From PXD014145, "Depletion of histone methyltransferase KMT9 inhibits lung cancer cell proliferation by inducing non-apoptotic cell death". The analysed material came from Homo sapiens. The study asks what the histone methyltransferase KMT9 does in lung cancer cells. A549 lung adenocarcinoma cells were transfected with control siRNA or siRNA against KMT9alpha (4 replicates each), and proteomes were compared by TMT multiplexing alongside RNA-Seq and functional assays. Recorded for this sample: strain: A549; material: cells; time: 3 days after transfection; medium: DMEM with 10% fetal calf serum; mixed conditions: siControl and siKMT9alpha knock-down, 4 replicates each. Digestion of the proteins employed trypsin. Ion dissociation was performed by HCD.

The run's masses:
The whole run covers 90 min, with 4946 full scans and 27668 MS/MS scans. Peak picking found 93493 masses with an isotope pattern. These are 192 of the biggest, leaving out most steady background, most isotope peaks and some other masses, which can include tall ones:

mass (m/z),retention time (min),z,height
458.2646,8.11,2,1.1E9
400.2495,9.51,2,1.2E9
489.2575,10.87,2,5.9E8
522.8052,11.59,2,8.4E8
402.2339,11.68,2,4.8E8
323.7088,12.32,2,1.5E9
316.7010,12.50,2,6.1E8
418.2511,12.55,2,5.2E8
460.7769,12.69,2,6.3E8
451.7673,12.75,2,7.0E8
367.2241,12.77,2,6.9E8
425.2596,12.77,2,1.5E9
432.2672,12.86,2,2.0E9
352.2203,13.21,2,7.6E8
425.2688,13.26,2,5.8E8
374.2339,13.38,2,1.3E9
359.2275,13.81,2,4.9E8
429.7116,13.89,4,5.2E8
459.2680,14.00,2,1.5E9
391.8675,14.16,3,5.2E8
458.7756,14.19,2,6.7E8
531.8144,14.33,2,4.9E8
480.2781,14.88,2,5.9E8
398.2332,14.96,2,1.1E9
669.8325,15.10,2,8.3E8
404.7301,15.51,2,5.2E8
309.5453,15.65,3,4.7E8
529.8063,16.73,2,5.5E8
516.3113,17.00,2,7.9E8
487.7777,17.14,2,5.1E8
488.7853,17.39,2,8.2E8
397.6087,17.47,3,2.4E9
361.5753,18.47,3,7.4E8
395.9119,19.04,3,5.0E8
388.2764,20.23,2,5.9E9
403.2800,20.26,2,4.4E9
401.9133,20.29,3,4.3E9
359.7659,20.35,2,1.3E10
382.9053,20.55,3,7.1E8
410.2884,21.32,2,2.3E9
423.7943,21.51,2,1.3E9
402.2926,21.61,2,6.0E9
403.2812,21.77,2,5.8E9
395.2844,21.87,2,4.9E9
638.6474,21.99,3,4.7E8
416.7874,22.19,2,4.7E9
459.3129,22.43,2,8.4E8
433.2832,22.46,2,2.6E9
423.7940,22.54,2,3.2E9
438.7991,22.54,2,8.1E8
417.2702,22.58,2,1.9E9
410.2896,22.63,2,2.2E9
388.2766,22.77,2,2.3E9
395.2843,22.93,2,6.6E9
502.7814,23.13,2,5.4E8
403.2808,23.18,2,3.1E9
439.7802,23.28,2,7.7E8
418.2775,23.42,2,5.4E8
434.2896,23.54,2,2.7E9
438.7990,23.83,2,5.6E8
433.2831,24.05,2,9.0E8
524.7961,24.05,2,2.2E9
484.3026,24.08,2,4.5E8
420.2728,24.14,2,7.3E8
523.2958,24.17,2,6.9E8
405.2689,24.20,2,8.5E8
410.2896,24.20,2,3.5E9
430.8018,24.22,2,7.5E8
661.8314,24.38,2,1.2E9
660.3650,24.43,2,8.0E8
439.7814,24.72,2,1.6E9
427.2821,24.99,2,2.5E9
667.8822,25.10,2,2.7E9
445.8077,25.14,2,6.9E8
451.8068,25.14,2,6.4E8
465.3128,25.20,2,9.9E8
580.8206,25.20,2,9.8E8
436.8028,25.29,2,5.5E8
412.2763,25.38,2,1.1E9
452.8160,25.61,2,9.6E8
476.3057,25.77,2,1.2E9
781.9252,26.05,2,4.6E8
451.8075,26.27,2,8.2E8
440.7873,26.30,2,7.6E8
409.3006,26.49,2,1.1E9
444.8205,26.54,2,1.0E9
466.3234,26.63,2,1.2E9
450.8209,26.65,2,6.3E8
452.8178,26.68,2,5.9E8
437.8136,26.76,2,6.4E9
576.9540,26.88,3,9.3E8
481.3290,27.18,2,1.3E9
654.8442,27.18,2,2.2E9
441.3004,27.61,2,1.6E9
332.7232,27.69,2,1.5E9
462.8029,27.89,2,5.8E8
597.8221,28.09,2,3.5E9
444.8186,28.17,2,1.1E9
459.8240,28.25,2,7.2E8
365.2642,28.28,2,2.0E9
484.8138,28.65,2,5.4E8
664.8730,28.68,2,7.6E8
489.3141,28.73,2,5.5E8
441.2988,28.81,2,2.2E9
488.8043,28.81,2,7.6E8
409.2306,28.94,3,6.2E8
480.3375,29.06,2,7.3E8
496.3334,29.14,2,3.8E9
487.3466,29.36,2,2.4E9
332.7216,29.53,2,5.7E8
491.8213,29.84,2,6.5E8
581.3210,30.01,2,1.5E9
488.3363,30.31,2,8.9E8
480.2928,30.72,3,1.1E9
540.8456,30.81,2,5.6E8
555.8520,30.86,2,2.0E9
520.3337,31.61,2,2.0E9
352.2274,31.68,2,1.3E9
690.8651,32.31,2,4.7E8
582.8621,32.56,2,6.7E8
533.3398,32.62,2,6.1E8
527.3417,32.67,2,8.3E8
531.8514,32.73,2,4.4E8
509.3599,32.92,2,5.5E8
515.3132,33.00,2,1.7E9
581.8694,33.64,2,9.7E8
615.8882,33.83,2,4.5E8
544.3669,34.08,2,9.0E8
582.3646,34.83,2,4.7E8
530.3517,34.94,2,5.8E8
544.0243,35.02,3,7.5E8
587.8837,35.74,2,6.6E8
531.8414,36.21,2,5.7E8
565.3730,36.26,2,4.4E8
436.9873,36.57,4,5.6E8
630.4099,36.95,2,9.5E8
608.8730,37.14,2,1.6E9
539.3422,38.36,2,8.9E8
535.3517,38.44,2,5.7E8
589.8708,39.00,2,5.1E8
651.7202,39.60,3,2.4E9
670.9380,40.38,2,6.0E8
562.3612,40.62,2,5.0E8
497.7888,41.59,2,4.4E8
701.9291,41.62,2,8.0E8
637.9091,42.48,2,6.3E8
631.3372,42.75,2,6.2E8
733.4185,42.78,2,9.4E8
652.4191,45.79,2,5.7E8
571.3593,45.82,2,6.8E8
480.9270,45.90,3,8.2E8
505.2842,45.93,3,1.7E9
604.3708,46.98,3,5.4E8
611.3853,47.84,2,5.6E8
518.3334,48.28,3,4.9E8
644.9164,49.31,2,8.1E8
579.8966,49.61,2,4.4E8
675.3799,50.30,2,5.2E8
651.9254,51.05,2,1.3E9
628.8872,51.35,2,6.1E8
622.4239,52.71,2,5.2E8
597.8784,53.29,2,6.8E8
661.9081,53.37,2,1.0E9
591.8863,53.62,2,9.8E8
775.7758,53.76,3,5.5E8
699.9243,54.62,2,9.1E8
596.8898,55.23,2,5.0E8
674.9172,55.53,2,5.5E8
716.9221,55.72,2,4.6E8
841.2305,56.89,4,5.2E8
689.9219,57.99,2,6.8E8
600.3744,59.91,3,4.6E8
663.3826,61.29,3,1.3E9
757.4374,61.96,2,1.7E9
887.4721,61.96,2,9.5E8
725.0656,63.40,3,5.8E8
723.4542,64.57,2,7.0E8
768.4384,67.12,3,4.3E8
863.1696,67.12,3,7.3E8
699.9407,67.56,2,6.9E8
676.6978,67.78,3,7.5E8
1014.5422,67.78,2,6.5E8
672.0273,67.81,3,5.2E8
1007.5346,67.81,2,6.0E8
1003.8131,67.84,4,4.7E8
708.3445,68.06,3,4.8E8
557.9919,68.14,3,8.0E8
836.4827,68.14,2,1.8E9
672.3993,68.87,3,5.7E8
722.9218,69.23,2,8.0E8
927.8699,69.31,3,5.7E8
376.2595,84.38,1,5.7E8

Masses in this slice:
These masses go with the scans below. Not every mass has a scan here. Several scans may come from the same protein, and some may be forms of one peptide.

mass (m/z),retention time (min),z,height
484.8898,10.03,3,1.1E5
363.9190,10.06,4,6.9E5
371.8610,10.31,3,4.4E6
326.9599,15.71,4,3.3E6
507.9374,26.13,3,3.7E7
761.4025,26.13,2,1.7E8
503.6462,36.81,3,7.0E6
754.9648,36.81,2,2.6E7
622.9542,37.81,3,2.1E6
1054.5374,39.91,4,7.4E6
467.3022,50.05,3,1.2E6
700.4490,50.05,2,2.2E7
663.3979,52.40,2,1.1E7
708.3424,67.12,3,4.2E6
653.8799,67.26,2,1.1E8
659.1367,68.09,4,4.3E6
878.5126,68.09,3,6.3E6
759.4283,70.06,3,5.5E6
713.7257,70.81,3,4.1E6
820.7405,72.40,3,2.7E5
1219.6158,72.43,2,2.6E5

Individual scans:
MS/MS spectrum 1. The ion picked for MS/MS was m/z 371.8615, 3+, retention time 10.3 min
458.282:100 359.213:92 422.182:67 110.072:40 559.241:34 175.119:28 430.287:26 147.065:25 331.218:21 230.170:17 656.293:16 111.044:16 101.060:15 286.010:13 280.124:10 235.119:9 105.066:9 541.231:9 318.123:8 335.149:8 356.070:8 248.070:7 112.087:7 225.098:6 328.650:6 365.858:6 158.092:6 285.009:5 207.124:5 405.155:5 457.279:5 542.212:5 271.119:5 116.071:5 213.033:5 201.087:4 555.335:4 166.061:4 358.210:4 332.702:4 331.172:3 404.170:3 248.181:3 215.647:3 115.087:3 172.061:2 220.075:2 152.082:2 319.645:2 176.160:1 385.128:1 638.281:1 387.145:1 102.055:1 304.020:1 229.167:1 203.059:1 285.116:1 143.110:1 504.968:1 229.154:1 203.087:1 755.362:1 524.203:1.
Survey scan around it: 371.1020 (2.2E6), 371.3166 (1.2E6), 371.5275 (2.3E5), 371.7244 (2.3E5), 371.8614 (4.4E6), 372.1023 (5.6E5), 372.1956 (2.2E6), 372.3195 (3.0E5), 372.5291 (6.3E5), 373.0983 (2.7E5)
Marked peaks: y1 +R (175.12); y2 +C[+57.0215] (335.15); y3 +S (422.18); y4 +H (559.24); y4++ (280.12); y5 +P (656.29); y5++ (328.65); y6 +V (755.36); b1 +[+229.1629]-E (359.21); b2 +V (458.28); b3 +P (555.34); y1-NH3 (158.09); y2-NH3 (318.12); y3-H2O (404.17); y3-NH3 (405.16); y4-H2O (541.23); y4-NH3 (542.21); y4-H2O++ (271.12); y5-H2O (638.28); y5-H2O++ (319.65); a1 (331.22); a2 (430.29); p-H2O+++ (365.86); internal-PH-CO (207.12); internal-SC[+57.0215]-CO (220.08); internal-HS (225.10); internal-PH (235.12); internal-SC[+57.0215] (248.07); internal-HSC[+57.0215] (385.13); imm(E) (102.06); imm(H) (110.07); imm(R-NH3) (112.09); intact tag (230.17)
Likeliest peptide: [+229.1629]-EVPHSC[+57.0215]R, 0.99
Source protein: Organic cation/carnitine transporter 2 (SLC22A5, O76082)

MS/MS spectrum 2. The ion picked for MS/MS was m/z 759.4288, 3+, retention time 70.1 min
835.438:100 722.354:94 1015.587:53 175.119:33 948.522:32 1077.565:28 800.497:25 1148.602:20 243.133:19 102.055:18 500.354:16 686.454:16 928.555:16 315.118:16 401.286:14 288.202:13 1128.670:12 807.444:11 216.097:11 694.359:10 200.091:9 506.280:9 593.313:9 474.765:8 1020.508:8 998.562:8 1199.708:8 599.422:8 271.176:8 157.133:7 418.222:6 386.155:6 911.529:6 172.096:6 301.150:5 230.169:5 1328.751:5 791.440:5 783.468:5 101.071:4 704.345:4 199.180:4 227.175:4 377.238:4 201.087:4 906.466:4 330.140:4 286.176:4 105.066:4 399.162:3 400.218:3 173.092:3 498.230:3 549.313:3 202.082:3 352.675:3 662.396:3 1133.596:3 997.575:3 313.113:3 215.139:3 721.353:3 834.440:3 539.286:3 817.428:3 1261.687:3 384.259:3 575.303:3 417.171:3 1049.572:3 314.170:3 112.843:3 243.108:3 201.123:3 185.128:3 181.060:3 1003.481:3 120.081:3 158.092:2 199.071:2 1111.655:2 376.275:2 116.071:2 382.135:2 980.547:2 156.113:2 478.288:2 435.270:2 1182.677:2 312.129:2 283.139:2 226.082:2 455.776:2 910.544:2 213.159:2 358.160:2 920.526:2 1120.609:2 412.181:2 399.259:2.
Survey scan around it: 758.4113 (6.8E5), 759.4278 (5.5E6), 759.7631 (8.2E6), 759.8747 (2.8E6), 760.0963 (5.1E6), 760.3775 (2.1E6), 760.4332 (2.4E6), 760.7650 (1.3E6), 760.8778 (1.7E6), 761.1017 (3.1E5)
Marked peaks: y1 +R (175.12); y2 +I (288.20); y3 +I (401.29); y4 +V (500.35); y5 +V (599.42); y6 +S (686.45); y7 +N (800.50); y8 +Q (928.56); y9 +S (1015.59); y10 +I (1128.67); y11 +A (1199.71); y12 +E (1328.75); b1 +[+229.1629]-F (377.24); b2 +E (506.28); b3 +S (593.31); b4 +E (722.35); b5 +I (835.44); b6 +L (948.52); b7 +E (1077.57); b8 +A (1148.60); b9 +I (1261.69); y1-NH3 (158.09); y2-NH3 (271.18); y3-NH3 (384.26); y7-NH3 (783.47); y8-H2O (910.54); y8-NH3 (911.53); y8-H2O++ (455.78); y9-H2O (997.58); y9-NH3 (998.56); y11-NH3 (1182.68); b3-H2O (575.30); b4-H2O (704.35); b5-H2O (817.43); a2 (478.29); a4 (694.36); a5 (807.44); a6 (920.53); a7 (1049.57); a8 (1120.61); internal-AI-CO (157.13); internal-EA-CO (173.09); internal-AI (185.13); internal-IL-CO (199.18); internal-EA (201.09); internal-IS (201.12); internal-NS (202.08); internal-VI (213.16); internal-EI-CO (215.14); internal-SQ (216.10); internal-IL (227.18); internal-QN (243.11); internal-EI (243.13); internal-NSV-H2O (283.14); internal-SVV (286.18); internal-NSV (301.15); internal-SQN-H2O (312.13); internal-LEA (314.17); internal-SQN (330.14); internal-SVVI (399.26); internal-AISQ (400.22); internal-SQNS (417.17); imm(Q) (101.07); imm(E) (102.06); imm(F) (120.08); intact tag (230.17)
Likeliest peptide: [+229.1629]-FESEILEAISQNSVVIIR, 0.99
Source protein: ATP-dependent RNA helicase A (DHX9, Q08211)

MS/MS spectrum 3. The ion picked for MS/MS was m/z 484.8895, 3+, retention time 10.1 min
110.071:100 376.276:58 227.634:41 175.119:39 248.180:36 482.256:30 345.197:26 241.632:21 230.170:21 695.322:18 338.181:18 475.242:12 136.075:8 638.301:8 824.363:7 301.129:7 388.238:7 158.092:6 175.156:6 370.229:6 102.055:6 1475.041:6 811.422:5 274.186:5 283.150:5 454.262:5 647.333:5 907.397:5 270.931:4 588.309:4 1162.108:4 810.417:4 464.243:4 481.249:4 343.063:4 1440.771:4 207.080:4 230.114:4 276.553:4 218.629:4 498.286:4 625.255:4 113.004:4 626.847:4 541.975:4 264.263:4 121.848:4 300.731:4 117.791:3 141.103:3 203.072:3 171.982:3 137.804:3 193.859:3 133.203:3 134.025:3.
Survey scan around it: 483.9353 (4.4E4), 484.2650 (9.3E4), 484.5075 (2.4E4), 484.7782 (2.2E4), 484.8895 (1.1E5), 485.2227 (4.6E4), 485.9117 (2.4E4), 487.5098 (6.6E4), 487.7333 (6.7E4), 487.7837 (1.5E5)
Marked peaks: y1 +R (175.12); y2 +Y (338.18); y3 +H (475.24); y4 +Y (638.30); y5 +G (695.32); y6 +E (824.36); b1 +[+229.1629]-D (345.20); b2 +H (482.26); b2++ (241.63); y1-NH3 (158.09); b2-H2O (464.24); a2 (454.26); internal-YH (301.13); imm(E) (102.06); imm(H) (110.07); imm(Y) (136.08); intact tag (230.17)
Likeliest peptide: [+229.1629]-DHM[+15.9949]EGYHYR, 0.99
Source protein: Trophoblast glycoprotein (TPBG, Q13641)

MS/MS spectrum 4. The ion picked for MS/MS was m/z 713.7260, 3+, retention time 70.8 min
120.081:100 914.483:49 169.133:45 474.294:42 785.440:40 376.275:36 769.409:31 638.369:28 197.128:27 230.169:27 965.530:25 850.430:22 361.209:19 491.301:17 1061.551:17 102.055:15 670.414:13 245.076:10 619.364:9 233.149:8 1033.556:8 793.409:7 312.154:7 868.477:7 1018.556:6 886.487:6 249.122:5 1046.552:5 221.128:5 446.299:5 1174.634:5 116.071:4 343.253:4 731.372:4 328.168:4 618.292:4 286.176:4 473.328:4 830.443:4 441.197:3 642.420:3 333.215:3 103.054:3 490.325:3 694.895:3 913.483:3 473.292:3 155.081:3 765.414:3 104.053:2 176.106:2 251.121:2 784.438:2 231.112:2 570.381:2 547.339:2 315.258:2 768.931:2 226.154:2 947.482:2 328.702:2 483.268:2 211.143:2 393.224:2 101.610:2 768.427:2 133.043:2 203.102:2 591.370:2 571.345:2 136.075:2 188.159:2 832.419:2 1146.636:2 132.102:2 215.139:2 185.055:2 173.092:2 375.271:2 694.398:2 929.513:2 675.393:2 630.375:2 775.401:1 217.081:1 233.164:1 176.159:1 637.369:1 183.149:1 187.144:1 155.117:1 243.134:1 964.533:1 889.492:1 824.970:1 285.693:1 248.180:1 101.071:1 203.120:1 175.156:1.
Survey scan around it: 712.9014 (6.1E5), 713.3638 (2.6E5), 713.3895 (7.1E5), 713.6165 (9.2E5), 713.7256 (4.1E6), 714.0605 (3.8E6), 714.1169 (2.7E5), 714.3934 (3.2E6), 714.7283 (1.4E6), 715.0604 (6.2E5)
Marked peaks: y1 +K[+229.1629] (376.28); y2 +D (491.30); y3 +F (638.37); y4 +M (769.41); y5 +V (868.48); y6 +P (965.53); y6++ (483.27); b1 +[+229.1629]-M (361.21); b2 +L (474.29); b3 +P (571.35); b4 +V (670.41); b5 +D (785.44); b6 +E (914.48); b7 +F (1061.55); b8 +L (1174.63); y2-H2O (473.29); a1 (333.22); a2 (446.30); a4 (642.42); a6 (886.49); a7 (1033.56); a8 (1146.64); internal-PV-CO (169.13); internal-LP-CO (183.15); internal-PV (197.13); internal-LP (211.14); internal-DE-CO (217.08); internal-DE (245.08); internal-PVD (312.15); internal-PVM (328.17); internal-PVDE (441.20); imm(E) (102.06); imm(M) (104.05); imm(F) (120.08); intact tag (230.17)
Likeliest peptide: [+229.1629]-MLPVDEFLPVMFDK[+229.1629], 0.99
Source protein: Procollagen galactosyltransferase 1 (COLGALT1, Q8NBJ5)

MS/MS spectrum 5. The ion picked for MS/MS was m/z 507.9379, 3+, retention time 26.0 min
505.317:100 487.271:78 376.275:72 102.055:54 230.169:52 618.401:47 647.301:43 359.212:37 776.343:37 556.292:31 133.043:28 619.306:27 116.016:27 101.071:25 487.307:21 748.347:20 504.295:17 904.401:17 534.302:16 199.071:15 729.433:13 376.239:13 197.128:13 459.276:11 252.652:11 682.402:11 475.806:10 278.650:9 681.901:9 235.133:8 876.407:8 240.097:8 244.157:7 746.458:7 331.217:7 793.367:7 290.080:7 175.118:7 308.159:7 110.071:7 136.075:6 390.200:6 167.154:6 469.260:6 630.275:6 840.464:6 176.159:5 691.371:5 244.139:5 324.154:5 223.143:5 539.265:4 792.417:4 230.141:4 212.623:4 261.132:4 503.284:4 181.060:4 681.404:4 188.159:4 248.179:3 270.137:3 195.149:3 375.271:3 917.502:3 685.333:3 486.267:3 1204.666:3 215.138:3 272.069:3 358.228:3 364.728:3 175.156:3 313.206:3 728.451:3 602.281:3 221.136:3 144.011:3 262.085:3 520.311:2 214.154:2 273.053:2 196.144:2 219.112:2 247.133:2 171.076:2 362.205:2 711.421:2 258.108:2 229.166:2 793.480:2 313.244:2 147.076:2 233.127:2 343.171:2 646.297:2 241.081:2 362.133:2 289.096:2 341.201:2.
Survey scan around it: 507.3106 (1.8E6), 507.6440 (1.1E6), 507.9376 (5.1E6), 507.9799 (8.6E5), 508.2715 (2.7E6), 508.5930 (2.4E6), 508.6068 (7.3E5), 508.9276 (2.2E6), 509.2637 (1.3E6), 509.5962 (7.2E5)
Marked peaks: y1 +K[+229.1629] (376.28); y2 +E (505.32); y3 +L (618.40); y4 +Q (746.46); b1 +[+229.1629]-E (359.21); b2 +Q (487.27); b3 +C[+57.0215] (647.30); b4 +E (776.34); b5 +Q (904.40); y2-H2O (487.31); y2-H2O++ (244.16); y4-H2O (728.45); y4-NH3 (729.43); y4-H2O++ (364.73); b2-H2O (469.26); b3-NH3 (630.28); a1 (331.22); a2 (459.28); a3 (619.31); a4 (748.35); a5 (876.41); internal-EQ-H2O (240.10); internal-EQ (258.11); internal-C[+57.0215]E-CO (262.09); internal-C[+57.0215]E-H2O (272.07); internal-QC[+57.0215] (289.10); internal-C[+57.0215]E (290.08); imm(Q) (101.07); imm(E) (102.06); imm(C(cam)) (133.04); intact tag (230.17)
Likeliest peptide: [+229.1629]-EQC[+57.0215]EQLEK[+229.1629], 0.99
Source protein: Cytochrome b-c1 complex subunit 6-like, mitochondrial (UQCRHL, A0A096LP55) (or a close relative)

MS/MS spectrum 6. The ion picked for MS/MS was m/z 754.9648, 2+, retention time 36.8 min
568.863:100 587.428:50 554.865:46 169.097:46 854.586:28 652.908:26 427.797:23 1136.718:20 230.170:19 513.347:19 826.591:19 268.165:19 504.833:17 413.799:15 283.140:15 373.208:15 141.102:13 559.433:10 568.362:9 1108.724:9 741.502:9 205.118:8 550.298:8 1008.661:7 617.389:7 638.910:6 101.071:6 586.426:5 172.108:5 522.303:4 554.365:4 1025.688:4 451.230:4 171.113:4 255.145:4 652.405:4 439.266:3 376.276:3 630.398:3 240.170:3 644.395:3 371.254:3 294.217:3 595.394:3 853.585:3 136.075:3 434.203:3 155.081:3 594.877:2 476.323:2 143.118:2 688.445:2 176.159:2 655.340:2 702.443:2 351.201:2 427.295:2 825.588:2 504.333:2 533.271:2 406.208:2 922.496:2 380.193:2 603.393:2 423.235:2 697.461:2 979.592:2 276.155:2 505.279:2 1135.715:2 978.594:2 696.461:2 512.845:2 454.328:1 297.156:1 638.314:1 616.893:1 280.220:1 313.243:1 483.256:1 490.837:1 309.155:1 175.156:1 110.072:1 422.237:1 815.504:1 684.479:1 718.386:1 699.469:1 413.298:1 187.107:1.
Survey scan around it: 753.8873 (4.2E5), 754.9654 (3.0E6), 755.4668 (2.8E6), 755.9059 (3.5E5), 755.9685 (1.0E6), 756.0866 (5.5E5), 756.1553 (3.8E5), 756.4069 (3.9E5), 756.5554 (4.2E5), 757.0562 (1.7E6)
Marked peaks: y2 +VS (205.12); y3 +A (276.16); y4 +P (373.21); y7 +PGQ (655.34); y10 +PGL (922.50); b1 +[+229.1629]-K[+229.1629] (587.43); b2 +P (684.48); b3 +G (741.50); b4 +L (854.59); b5++ +P (476.32); b6 +G (1008.66); b6++ (504.83); b7 +Q (1136.72); b7++ (568.86); b8++ +P (617.39); b9++ +A (652.91); b10++ +V (702.44); y2-H2O (187.11); y5-H2O (483.26); y7-NH3 (638.31); b9-NH3++ (644.40); a1 (559.43); a4 (826.59); a7 (1108.72); internal-PA-CO (141.10); internal-GL-CO (143.12); internal-PG (155.08); internal-PA (169.10); internal-GL (171.11); internal-PGL (268.17); internal-PGQ (283.14); internal-QPA (297.16); internal-PGQP (380.19); internal-PGLPG (422.24); internal-PGQPA (451.23); internal-PGLPGQ (550.30); imm(Q) (101.07); intact tag (230.17)
Likeliest peptide: [+229.1629]-K[+229.1629]PGLPGQPAVS, 0.99
Source protein: Serine--tRNA ligase, mitochondrial (SARS2, Q9NP81)

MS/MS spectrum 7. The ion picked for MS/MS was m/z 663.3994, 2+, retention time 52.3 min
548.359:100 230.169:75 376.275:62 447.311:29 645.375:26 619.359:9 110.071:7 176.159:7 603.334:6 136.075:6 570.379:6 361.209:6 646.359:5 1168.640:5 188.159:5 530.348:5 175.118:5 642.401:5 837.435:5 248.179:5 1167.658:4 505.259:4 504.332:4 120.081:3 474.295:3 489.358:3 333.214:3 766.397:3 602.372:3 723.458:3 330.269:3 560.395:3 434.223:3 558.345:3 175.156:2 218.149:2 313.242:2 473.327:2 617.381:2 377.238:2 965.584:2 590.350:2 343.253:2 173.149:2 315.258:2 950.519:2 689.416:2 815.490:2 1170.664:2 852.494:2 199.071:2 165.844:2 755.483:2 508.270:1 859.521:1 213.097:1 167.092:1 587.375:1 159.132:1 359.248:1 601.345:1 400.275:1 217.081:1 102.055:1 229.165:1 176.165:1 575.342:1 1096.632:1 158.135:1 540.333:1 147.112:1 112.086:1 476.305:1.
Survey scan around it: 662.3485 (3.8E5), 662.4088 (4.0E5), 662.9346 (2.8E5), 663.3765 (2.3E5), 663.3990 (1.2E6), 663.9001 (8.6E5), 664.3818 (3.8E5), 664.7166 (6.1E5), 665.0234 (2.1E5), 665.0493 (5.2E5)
Marked peaks: y1 +K[+229.1629] (376.28); y2 +L (489.36); y3 +A (560.40); y4 +Y (723.46); y5 +E (852.49); y6 +L (965.58); b1 +[+229.1629]-M (361.21); b2 +L (474.30); b3 +E (603.33); b4 +Y (766.40); b5 +A (837.44); b6 +L (950.52); y1-NH3 (359.25); a1 (333.21); a3 (575.34); imm(E) (102.06); imm(Y) (136.08); intact tag (230.17)
Likeliest peptide: [+229.1629]-MLEYALK[+229.1629], 0.99
Source protein: Striatin-4 (STRN4, Q9NRL3) (or a close relative)

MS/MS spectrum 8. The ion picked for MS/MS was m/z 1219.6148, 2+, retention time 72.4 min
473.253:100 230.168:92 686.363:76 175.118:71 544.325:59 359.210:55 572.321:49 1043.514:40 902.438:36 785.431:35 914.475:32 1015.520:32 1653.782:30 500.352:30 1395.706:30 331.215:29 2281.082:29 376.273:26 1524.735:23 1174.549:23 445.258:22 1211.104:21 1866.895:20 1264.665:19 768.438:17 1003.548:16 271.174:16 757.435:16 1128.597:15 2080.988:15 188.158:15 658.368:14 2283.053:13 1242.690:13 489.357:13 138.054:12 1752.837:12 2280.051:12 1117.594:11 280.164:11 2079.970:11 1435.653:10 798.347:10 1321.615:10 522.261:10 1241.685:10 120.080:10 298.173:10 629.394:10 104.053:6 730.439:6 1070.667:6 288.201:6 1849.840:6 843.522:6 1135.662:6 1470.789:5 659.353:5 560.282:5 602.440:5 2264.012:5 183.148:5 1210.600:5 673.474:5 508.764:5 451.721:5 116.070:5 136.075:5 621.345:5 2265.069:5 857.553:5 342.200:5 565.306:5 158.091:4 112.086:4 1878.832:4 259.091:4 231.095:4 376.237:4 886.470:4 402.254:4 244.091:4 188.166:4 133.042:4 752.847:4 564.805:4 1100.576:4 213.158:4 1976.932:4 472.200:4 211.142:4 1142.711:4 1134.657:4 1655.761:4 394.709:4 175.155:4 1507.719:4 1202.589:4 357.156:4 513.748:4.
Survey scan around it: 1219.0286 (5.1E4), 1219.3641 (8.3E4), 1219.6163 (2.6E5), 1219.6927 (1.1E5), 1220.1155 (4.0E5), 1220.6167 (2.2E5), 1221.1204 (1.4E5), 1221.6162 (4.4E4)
Marked peaks: y1 +R (175.12); y2 +L (288.20); y4 +LV (500.35); y5 +E (629.39); y6 +T (730.44); y7 +I (843.52); y8 +C[+57.0215] (1003.55); y9 +N (1117.59); y10 +F (1264.67); y11 +M (1395.71); y12 +E (1524.74); y13 +E (1653.78); y14 +V (1752.84); y15 +N (1866.90); b1 +[+229.1629]-E (359.21); b2 +N (473.25); b3 +V (572.32); b4 +N (686.36); b5 +V (785.43); b6 +E (914.48); b7 +E (1043.51); b8 +M (1174.55); b9 +F (1321.62); b10 +N (1435.65); y1-NH3 (158.09); y2-NH3 (271.17); y9-NH3 (1100.58); y12-NH3 (1507.72); a1 (331.22); a2 (445.26); a3 (544.33); a4 (658.37); a5 (757.44); a6 (886.47); a7 (1015.52); p-H2O++ (1210.60); p-NH3++ (1211.10); internal-LV (213.16); internal-TE (231.10); internal-EE (259.09); internal-ELV (342.20); internal-NVEE (472.20); imm(M) (104.05); imm(R-NH3) (112.09); imm(F) (120.08); imm(C(cam)) (133.04); intact tag (230.17)
Likeliest peptide: [+229.1629]-ENVNVEEMFNC[+57.0215]ITELVLR, 0.99
Source protein: Ras-related protein Rab-35 (RAB35, Q15286)

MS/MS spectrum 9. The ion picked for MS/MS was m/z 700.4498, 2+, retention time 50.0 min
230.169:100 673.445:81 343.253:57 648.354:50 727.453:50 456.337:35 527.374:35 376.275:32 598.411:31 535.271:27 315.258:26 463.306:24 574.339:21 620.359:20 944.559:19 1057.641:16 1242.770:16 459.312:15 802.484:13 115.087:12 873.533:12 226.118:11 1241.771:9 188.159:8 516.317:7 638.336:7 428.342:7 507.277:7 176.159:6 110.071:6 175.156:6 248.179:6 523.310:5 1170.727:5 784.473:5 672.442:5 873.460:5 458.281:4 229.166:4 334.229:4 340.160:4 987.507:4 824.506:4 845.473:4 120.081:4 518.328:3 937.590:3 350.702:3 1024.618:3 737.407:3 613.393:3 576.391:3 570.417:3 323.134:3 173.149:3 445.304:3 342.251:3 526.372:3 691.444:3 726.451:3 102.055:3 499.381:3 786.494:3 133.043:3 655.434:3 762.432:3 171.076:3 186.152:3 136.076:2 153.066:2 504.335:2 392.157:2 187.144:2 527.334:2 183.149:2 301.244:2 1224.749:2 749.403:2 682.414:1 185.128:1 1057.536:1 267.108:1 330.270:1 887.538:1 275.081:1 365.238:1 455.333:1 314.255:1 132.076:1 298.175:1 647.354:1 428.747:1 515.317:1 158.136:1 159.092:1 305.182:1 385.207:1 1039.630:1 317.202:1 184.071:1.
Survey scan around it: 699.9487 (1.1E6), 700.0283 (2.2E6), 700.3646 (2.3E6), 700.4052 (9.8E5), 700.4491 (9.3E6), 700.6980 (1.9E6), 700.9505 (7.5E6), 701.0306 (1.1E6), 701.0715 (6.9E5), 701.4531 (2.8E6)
Marked peaks: y1 +K[+229.1629] (376.28); y2 +S (463.31); y3 +L (576.39); y4 +P (673.45); y5 +E (802.48); y7 +AA (944.56); y8 +L (1057.64); b1 +[+229.1629]-L (343.25); b2 +L (456.34); b3 +A (527.37); b4 +A (598.41); b5 +E (727.45); b6 +P (824.51); b7 +L (937.59); b8 +S (1024.62); y4-H2O (655.43); y5-H2O (784.47); y6-NH3++ (428.75); y8-H2O (1039.63); a1 (315.26); a2 (428.34); a3 (499.38); a4 (570.42); p-H2O++ (691.44); internal-LA (185.13); internal-PLS (298.18); internal-LAAE (385.21); imm(E) (102.06); intact tag (230.17)
Likeliest peptide: [+229.1629]-LLAAEPLSK[+229.1629], 0.99
Source protein: Procollagen galactosyltransferase 1 (COLGALT1, Q8NBJ5)

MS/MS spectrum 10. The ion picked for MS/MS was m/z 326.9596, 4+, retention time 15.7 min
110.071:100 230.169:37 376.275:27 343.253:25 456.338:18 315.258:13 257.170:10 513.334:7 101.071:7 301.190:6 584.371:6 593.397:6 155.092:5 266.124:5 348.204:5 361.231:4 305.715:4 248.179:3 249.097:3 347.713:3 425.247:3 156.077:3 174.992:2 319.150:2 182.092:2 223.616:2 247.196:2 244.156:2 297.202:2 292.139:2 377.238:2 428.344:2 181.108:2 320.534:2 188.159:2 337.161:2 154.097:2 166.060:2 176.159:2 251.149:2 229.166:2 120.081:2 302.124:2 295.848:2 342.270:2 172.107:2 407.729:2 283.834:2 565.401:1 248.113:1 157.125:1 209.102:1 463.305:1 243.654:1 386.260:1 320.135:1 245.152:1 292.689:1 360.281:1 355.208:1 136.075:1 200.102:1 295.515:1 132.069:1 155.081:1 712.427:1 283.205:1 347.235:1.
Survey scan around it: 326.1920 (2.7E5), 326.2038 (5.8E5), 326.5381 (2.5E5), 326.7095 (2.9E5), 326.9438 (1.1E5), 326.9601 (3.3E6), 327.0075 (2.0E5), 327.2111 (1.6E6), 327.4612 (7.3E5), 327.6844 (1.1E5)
Marked peaks: y1 +K[+229.1629] (376.28); y2 +H (513.33); y2++ (257.17); y3 +A (584.37); y3++ (292.69); y4 +Q (712.43); y5++ +H (425.25); y5+++ (283.83); b1 +[+229.1629]-I (343.25); b2 +I (456.34); b3 +H (593.40); b3++ (297.20); b4++ +Q (361.23); y4-NH3++ (348.20); a1 (315.26); a2 (428.34); a3 (565.40); internal-QA-CO (172.11); internal-AH-CO (181.11); internal-QA (200.10); internal-AH (209.10); internal-IH (251.15); internal-HQ (266.12); internal-HQA (337.16); imm(Q) (101.07); imm(H) (110.07); intact tag (230.17)
Likeliest peptide: [+229.1629]-IIHQAHK[+229.1629], 0.99
Source protein: UPF0538 protein C2orf76 (C2orf76, Q3KRA6)

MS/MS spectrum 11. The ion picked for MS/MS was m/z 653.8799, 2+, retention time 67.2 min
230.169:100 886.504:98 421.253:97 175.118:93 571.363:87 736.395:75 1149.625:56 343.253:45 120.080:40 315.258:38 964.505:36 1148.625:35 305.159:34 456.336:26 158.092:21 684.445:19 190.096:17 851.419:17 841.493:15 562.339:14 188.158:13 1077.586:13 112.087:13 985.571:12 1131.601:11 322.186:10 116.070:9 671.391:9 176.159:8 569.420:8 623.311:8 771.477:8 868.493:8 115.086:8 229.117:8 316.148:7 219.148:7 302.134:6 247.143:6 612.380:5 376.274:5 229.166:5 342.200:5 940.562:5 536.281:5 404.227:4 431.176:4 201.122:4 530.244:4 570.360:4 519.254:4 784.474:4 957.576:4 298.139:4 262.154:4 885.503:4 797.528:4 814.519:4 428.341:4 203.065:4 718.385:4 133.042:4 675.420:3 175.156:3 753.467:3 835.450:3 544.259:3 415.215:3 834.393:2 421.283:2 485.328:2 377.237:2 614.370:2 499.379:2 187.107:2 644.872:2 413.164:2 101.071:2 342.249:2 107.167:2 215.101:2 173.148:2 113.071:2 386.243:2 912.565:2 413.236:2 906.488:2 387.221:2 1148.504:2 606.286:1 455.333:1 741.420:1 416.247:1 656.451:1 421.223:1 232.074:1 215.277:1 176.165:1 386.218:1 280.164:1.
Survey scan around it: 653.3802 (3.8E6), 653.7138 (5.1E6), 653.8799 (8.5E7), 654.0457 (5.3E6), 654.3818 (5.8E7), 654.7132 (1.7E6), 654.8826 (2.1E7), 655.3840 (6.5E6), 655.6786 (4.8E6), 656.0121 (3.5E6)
Marked peaks: y1 +R (175.12); y2 +F (322.19); y3 +V (421.25); y4 +D (536.28); y5 +S (623.31); y6 +I (736.40); y7 +D (851.42); y8 +I (964.51); b1 +[+229.1629]-I (343.25); b2 +I (456.34); b3 +D (571.36); b4 +I (684.45); b5 +S (771.48); b6 +D (886.50); b7 +V (985.57); y1-NH3 (158.09); y2-NH3 (305.16); y3-NH3 (404.23); y4-NH3 (519.25); y5-NH3 (606.29); y6-H2O (718.39); y7-NH3 (834.39); b5-H2O (753.47); b6-H2O (868.49); a1 (315.26); a2 (428.34); a4 (656.45); a7 (957.58); p-H2O++ (644.87); internal-DV-CO (187.11); internal-IS (201.12); internal-SD (203.07); internal-DV (215.10); internal-VF-CO (219.15); internal-ID (229.12); internal-VF (247.14); internal-DIS-H2O (298.14); internal-SDV (302.13); internal-DIS (316.15); internal-IDI (342.20); internal-ISDV (415.22); internal-DISD (431.18); imm(R-NH3) (112.09); imm(F) (120.08); intact tag (230.17)
Likeliest peptide: [+229.1629]-IIDISDVFR, 0.99
Source protein: Aspartate--tRNA ligase, mitochondrial (DARS2, Q6PI48)

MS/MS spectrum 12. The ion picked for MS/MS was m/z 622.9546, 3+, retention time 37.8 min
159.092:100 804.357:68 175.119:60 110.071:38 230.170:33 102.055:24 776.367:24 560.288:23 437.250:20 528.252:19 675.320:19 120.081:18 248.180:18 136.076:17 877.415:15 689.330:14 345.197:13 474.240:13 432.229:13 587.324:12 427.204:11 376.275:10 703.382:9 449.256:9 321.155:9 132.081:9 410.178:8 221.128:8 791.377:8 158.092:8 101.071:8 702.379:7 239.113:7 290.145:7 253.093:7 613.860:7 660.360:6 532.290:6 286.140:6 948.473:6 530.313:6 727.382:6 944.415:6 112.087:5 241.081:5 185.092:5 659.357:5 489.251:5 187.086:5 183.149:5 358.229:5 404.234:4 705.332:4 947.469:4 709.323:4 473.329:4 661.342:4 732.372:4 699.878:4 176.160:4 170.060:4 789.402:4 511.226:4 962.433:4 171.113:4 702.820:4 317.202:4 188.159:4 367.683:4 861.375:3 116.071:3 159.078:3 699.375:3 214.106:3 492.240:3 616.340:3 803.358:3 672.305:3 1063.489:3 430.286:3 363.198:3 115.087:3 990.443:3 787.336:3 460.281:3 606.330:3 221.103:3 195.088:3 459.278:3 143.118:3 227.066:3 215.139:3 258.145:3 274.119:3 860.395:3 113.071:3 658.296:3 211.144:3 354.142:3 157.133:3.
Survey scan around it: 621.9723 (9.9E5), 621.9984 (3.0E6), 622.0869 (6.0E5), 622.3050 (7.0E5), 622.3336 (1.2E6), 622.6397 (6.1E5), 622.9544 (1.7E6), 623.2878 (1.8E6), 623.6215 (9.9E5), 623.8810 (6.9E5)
Marked peaks: y1 +R (175.12); y2 +D (290.15); y3 +H (427.20); y3++ (214.11); y4 +T (528.25); y5 +F (675.32); y6 +T (776.37); y7 +T (877.42); y8 +W (1063.49); b1 +[+229.1629]-D (345.20); b2 +S (432.23); b3 +Q (560.29); b4 +E (689.33); b5 +D (804.36); b6 +W (990.44); y1-NH3 (158.09); y3-NH3 (410.18); y4-NH3 (511.23); y5-NH3 (658.30); y7-NH3 (860.40); b4-NH3 (672.31); b5-NH3 (787.34); a1 (317.20); a2 (404.23); a3 (532.29); internal-TH-H2O (221.10); internal-TH (239.11); internal-HD (253.09); internal-THD (354.14); imm(Q) (101.07); imm(E) (102.06); imm(H) (110.07); imm(R-NH3) (112.09); imm(F) (120.08); imm(W) (159.09); intact tag (230.17)
Likeliest peptide: [+229.1629]-DSQEDWTTFTHDR, 0.99
Source protein: Phosphatidylinositol 3,4,5-trisphosphate 5-phosphatase 2 (INPPL1, O15357)

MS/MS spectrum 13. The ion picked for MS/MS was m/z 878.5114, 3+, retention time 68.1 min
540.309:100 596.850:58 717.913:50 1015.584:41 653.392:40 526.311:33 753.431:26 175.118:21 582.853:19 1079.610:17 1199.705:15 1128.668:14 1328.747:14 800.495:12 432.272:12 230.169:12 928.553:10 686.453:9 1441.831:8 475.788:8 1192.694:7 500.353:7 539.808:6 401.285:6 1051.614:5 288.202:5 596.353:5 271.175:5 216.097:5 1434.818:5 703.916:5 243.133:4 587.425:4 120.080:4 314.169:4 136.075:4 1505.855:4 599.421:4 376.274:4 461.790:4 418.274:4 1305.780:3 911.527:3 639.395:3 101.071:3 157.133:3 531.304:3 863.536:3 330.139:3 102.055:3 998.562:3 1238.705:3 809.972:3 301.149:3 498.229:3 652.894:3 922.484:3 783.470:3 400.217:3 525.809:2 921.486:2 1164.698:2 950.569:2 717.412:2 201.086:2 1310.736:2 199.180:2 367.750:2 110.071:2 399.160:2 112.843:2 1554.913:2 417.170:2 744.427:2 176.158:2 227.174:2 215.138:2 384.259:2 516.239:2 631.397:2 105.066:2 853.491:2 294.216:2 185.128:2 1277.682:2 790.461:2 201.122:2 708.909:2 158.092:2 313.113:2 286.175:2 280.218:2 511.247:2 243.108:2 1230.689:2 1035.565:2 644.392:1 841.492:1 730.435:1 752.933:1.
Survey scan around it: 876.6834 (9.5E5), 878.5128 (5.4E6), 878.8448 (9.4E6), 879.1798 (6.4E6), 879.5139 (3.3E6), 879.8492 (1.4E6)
Compared with scan 2, the neutral mass is about 357.25 Da heavier. Shared peaks include scan 2's y5, y6, y7, y8, y9, y10, y11 and y12. Moved by the same mass: scan 2's b2 to 863.54 (b3 here), b3 to 950.57 (b4 here), b4 to 1079.61 (b5 here), b5 to 1192.69 (b6 here), b6 to 1305.78 (b7 here).
Marked peaks: y1 +R (175.12); y2 +I (288.20); y3 +I (401.29); y4 +V (500.35); y5 +V (599.42); y6 +S (686.45); y7 +N (800.50); y8 +Q (928.55); y9 +S (1015.58); y10 +I (1128.67); y11 +A (1199.71); y12 +E (1328.75); y13 +L (1441.83); y14 +I (1554.91); b1 +[+229.1629]-K[+229.1629] (587.43); b1++ (294.22); b2++ +F (367.75); b3 +E (863.54); b3++ (432.27); b4 +S (950.57); b4++ (475.79); b5 +E (1079.61); b5++ (540.31); b6 +I (1192.69); b6++ (596.85); b7 +L (1305.78); b7++ (653.39); b8 +E (1434.82); b8++ (717.91); b9 +A (1505.86); b9++ (753.43); b10++ +I (809.97); b11++ +S (853.49); y1-NH3 (158.09); y2-NH3 (271.18); y3-NH3 (384.26); y7-NH3 (783.47); y8-NH3 (911.53); y9-NH3 (998.56); y12-H2O (1310.74); b5-H2O++ (531.30); b7-H2O++ (644.39); b8-H2O++ (708.91); b9-H2O++ (744.43); a5 (1051.61); a6 (1164.70); internal-AI-CO (157.13); internal-AI (185.13); internal-IL-CO (199.18); internal-EA (201.09); internal-IS (201.12); internal-EI-CO (215.14); internal-SQ (216.10); internal-IL (227.17); internal-QN (243.11); internal-EI (243.13); internal-SVV (286.18); internal-NSV (301.15); internal-LEA (314.17); internal-SQN (330.14); internal-AISQ (400.22); internal-SQNS (417.17); imm(Q) (101.07); imm(E) (102.06); imm(F) (120.08); intact tag (230.17)
Likeliest peptide: [+229.1629]-K[+229.1629]FESEILEAISQNSVVIIR, 0.99
Source protein: ATP-dependent RNA helicase A (DHX9, Q08211)

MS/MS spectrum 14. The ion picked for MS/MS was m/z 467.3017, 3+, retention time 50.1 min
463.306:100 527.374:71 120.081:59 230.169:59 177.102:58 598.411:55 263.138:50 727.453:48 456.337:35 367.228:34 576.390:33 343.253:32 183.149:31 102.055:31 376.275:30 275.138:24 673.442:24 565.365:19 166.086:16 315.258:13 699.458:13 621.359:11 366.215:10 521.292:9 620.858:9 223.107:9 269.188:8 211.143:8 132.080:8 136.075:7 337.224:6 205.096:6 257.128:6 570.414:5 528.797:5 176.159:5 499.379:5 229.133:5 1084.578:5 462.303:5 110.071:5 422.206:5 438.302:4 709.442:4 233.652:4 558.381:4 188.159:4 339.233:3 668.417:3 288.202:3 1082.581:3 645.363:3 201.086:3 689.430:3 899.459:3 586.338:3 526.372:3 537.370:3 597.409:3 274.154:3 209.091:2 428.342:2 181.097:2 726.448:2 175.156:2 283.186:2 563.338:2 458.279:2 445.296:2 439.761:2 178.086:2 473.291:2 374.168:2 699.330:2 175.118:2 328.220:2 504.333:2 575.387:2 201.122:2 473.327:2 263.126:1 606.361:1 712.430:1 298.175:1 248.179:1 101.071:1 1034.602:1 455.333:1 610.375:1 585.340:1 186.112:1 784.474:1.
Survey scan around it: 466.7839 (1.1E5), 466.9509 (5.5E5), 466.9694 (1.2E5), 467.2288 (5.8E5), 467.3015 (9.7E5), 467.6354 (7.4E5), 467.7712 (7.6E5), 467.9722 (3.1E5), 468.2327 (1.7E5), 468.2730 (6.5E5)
The same neutral mass as scan 9, in a different charge state and at about the same time. Shared peaks include scan 9's b2, b3, b4, b5, y1, y2, y3 and y4.
Marked peaks: y1 +K[+229.1629] (376.28); y2 +S (463.31); y3 +L (576.39); y4 +P (673.44); y4++ (337.22); b1 +[+229.1629]-L (343.25); b2 +L (456.34); b3 +A (527.37); b4 +A (598.41); b5 +E (727.45); y2-H2O (445.30); y3-H2O (558.38); y4-H2O++ (328.22); y5-H2O (784.47); b5-H2O (709.44); a1 (315.26); a2 (428.34); a3 (499.38); a4 (570.41); a5 (699.46); internal-PL-CO (183.15); internal-AE (201.09); internal-LS (201.12); internal-PL (211.14); internal-PLS (298.18); imm(E) (102.06); intact tag (230.17)
Likeliest peptide: [+229.1629]-LLAAEPLSK[+229.1629], 0.99
Source protein: Procollagen galactosyltransferase 1 (COLGALT1, Q8NBJ5)

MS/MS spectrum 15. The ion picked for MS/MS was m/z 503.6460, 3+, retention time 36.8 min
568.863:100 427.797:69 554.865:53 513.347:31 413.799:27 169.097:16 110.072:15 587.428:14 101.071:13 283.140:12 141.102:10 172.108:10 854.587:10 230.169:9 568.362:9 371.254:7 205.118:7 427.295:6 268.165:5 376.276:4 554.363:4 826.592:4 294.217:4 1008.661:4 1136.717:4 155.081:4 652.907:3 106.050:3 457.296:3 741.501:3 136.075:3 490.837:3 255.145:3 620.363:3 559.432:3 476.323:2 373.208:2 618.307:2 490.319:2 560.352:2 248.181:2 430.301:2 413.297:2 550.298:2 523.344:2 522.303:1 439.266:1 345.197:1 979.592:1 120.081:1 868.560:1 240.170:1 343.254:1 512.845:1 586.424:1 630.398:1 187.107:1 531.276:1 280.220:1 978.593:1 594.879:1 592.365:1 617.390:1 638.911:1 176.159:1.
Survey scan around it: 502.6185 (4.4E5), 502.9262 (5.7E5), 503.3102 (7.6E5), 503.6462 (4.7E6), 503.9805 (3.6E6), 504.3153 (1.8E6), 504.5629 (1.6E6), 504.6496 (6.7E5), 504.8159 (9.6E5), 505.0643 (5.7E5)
The same neutral mass as scan 6, at another charge and at about the same time. The peaks in common include that scan's b5++, b6, b7, b7++, b8++, b9++, y2 and y4.
Marked peaks: y1 +S (106.05); y2 +V (205.12); y4 +PA (373.21); b1 +[+229.1629]-K[+229.1629] (587.43); b1++ (294.22); b3 +PG (741.50); b3++ (371.25); b4 +L (854.59); b4++ (427.80); b5++ +P (476.32); b6 +G (1008.66); b7 +Q (1136.72); b7++ (568.86); b8++ +P (617.39); b9++ +A (652.91); y2-H2O (187.11); b7-NH3++ (560.35); a1 (559.43); a4 (826.59); internal-PA-CO (141.10); internal-PG (155.08); internal-PA (169.10); internal-PGL (268.17); internal-PGQ (283.14); internal-PGLPGQ (550.30); imm(Q) (101.07); intact tag (230.17)
Likeliest peptide: [+229.1629]-K[+229.1629]PGLPGQPAVS, 0.99
Source protein: Serine--tRNA ligase, mitochondrial (SARS2, Q9NP81)

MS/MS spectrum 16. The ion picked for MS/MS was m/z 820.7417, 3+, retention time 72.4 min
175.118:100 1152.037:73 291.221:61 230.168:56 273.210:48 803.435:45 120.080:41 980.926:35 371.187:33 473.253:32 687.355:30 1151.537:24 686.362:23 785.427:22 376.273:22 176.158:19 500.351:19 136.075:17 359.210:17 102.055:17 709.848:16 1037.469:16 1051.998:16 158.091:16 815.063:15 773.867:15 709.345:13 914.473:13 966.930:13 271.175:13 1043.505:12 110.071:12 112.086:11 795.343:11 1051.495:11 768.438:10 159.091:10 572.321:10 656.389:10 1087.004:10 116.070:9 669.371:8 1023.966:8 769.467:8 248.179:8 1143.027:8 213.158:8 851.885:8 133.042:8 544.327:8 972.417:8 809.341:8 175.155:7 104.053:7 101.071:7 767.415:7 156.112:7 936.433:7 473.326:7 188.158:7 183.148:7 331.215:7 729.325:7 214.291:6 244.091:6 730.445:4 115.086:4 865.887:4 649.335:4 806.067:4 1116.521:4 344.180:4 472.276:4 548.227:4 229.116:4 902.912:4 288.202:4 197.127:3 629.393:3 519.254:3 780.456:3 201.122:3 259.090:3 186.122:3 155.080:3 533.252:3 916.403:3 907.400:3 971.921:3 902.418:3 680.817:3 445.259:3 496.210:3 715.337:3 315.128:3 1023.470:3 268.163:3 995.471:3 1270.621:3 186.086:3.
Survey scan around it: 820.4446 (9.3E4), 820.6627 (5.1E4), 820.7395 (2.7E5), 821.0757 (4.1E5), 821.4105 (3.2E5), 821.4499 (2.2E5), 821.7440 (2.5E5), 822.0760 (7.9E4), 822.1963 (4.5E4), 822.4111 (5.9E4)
Marked peaks: no assignments
Likeliest peptide: no peptide assigned

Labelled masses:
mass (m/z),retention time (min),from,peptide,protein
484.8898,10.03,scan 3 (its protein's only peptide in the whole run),[+229.1629]-DHM[+15.9949]EGYHYR,TPBG (rests on one peptide)
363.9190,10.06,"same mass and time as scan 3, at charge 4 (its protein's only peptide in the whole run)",[+229.1629]-DHM[+15.9949]EGYHYR,TPBG (rests on one peptide)
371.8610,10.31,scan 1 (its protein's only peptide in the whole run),[+229.1629]-EVPHSC[+57.0215]R,SLC22A5 (rests on one peptide)
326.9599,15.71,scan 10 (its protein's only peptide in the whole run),[+229.1629]-IIHQAHK[+229.1629],C2orf76 (rests on one peptide)
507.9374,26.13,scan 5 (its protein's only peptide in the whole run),[+229.1629]-EQC[+57.0215]EQLEK[+229.1629],UQCRHL (or a close relative) (rests on one peptide)
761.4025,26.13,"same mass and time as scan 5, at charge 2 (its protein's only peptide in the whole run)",[+229.1629]-EQC[+57.0215]EQLEK[+229.1629],UQCRHL (or a close relative) (rests on one peptide)
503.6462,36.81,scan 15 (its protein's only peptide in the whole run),[+229.1629]-K[+229.1629]PGLPGQPAVS,SARS2 (rests on one peptide)
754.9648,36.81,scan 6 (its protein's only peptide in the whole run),[+229.1629]-K[+229.1629]PGLPGQPAVS,SARS2 (rests on one peptide)
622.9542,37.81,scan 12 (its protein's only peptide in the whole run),[+229.1629]-DSQEDWTTFTHDR,INPPL1 (rests on one peptide)
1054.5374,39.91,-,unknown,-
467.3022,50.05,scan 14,[+229.1629]-LLAAEPLSK[+229.1629],COLGALT1
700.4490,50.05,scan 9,[+229.1629]-LLAAEPLSK[+229.1629],COLGALT1
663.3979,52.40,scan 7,[+229.1629]-MLEYALK[+229.1629],STRN4 (or a close relative)
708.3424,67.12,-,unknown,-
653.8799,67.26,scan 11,[+229.1629]-IIDISDVFR,DARS2
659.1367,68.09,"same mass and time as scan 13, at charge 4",[+229.1629]-K[+229.1629]FESEILEAISQNSVVIIR,DHX9
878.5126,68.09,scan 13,[+229.1629]-K[+229.1629]FESEILEAISQNSVVIIR,DHX9
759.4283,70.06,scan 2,[+229.1629]-FESEILEAISQNSVVIIR,DHX9
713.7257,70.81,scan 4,[+229.1629]-MLPVDEFLPVMFDK[+229.1629],COLGALT1
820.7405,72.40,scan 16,unknown,-
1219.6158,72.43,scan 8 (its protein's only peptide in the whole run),[+229.1629]-ENVNVEEMFNC[+57.0215]ITELVLR,RAB35 (rests on one peptide)

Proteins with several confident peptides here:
- Scans 2 and 13: 2 peptides of ATP-dependent RNA helicase A (DHX9, Q08211). These scans cover residues 392-410 of its 1270 residues.
- Scans 4, 9 and 14: 2 peptides of Procollagen galactosyltransferase 1 (COLGALT1, Q8NBJ5). These scans cover residues 509-531 of its 622 residues.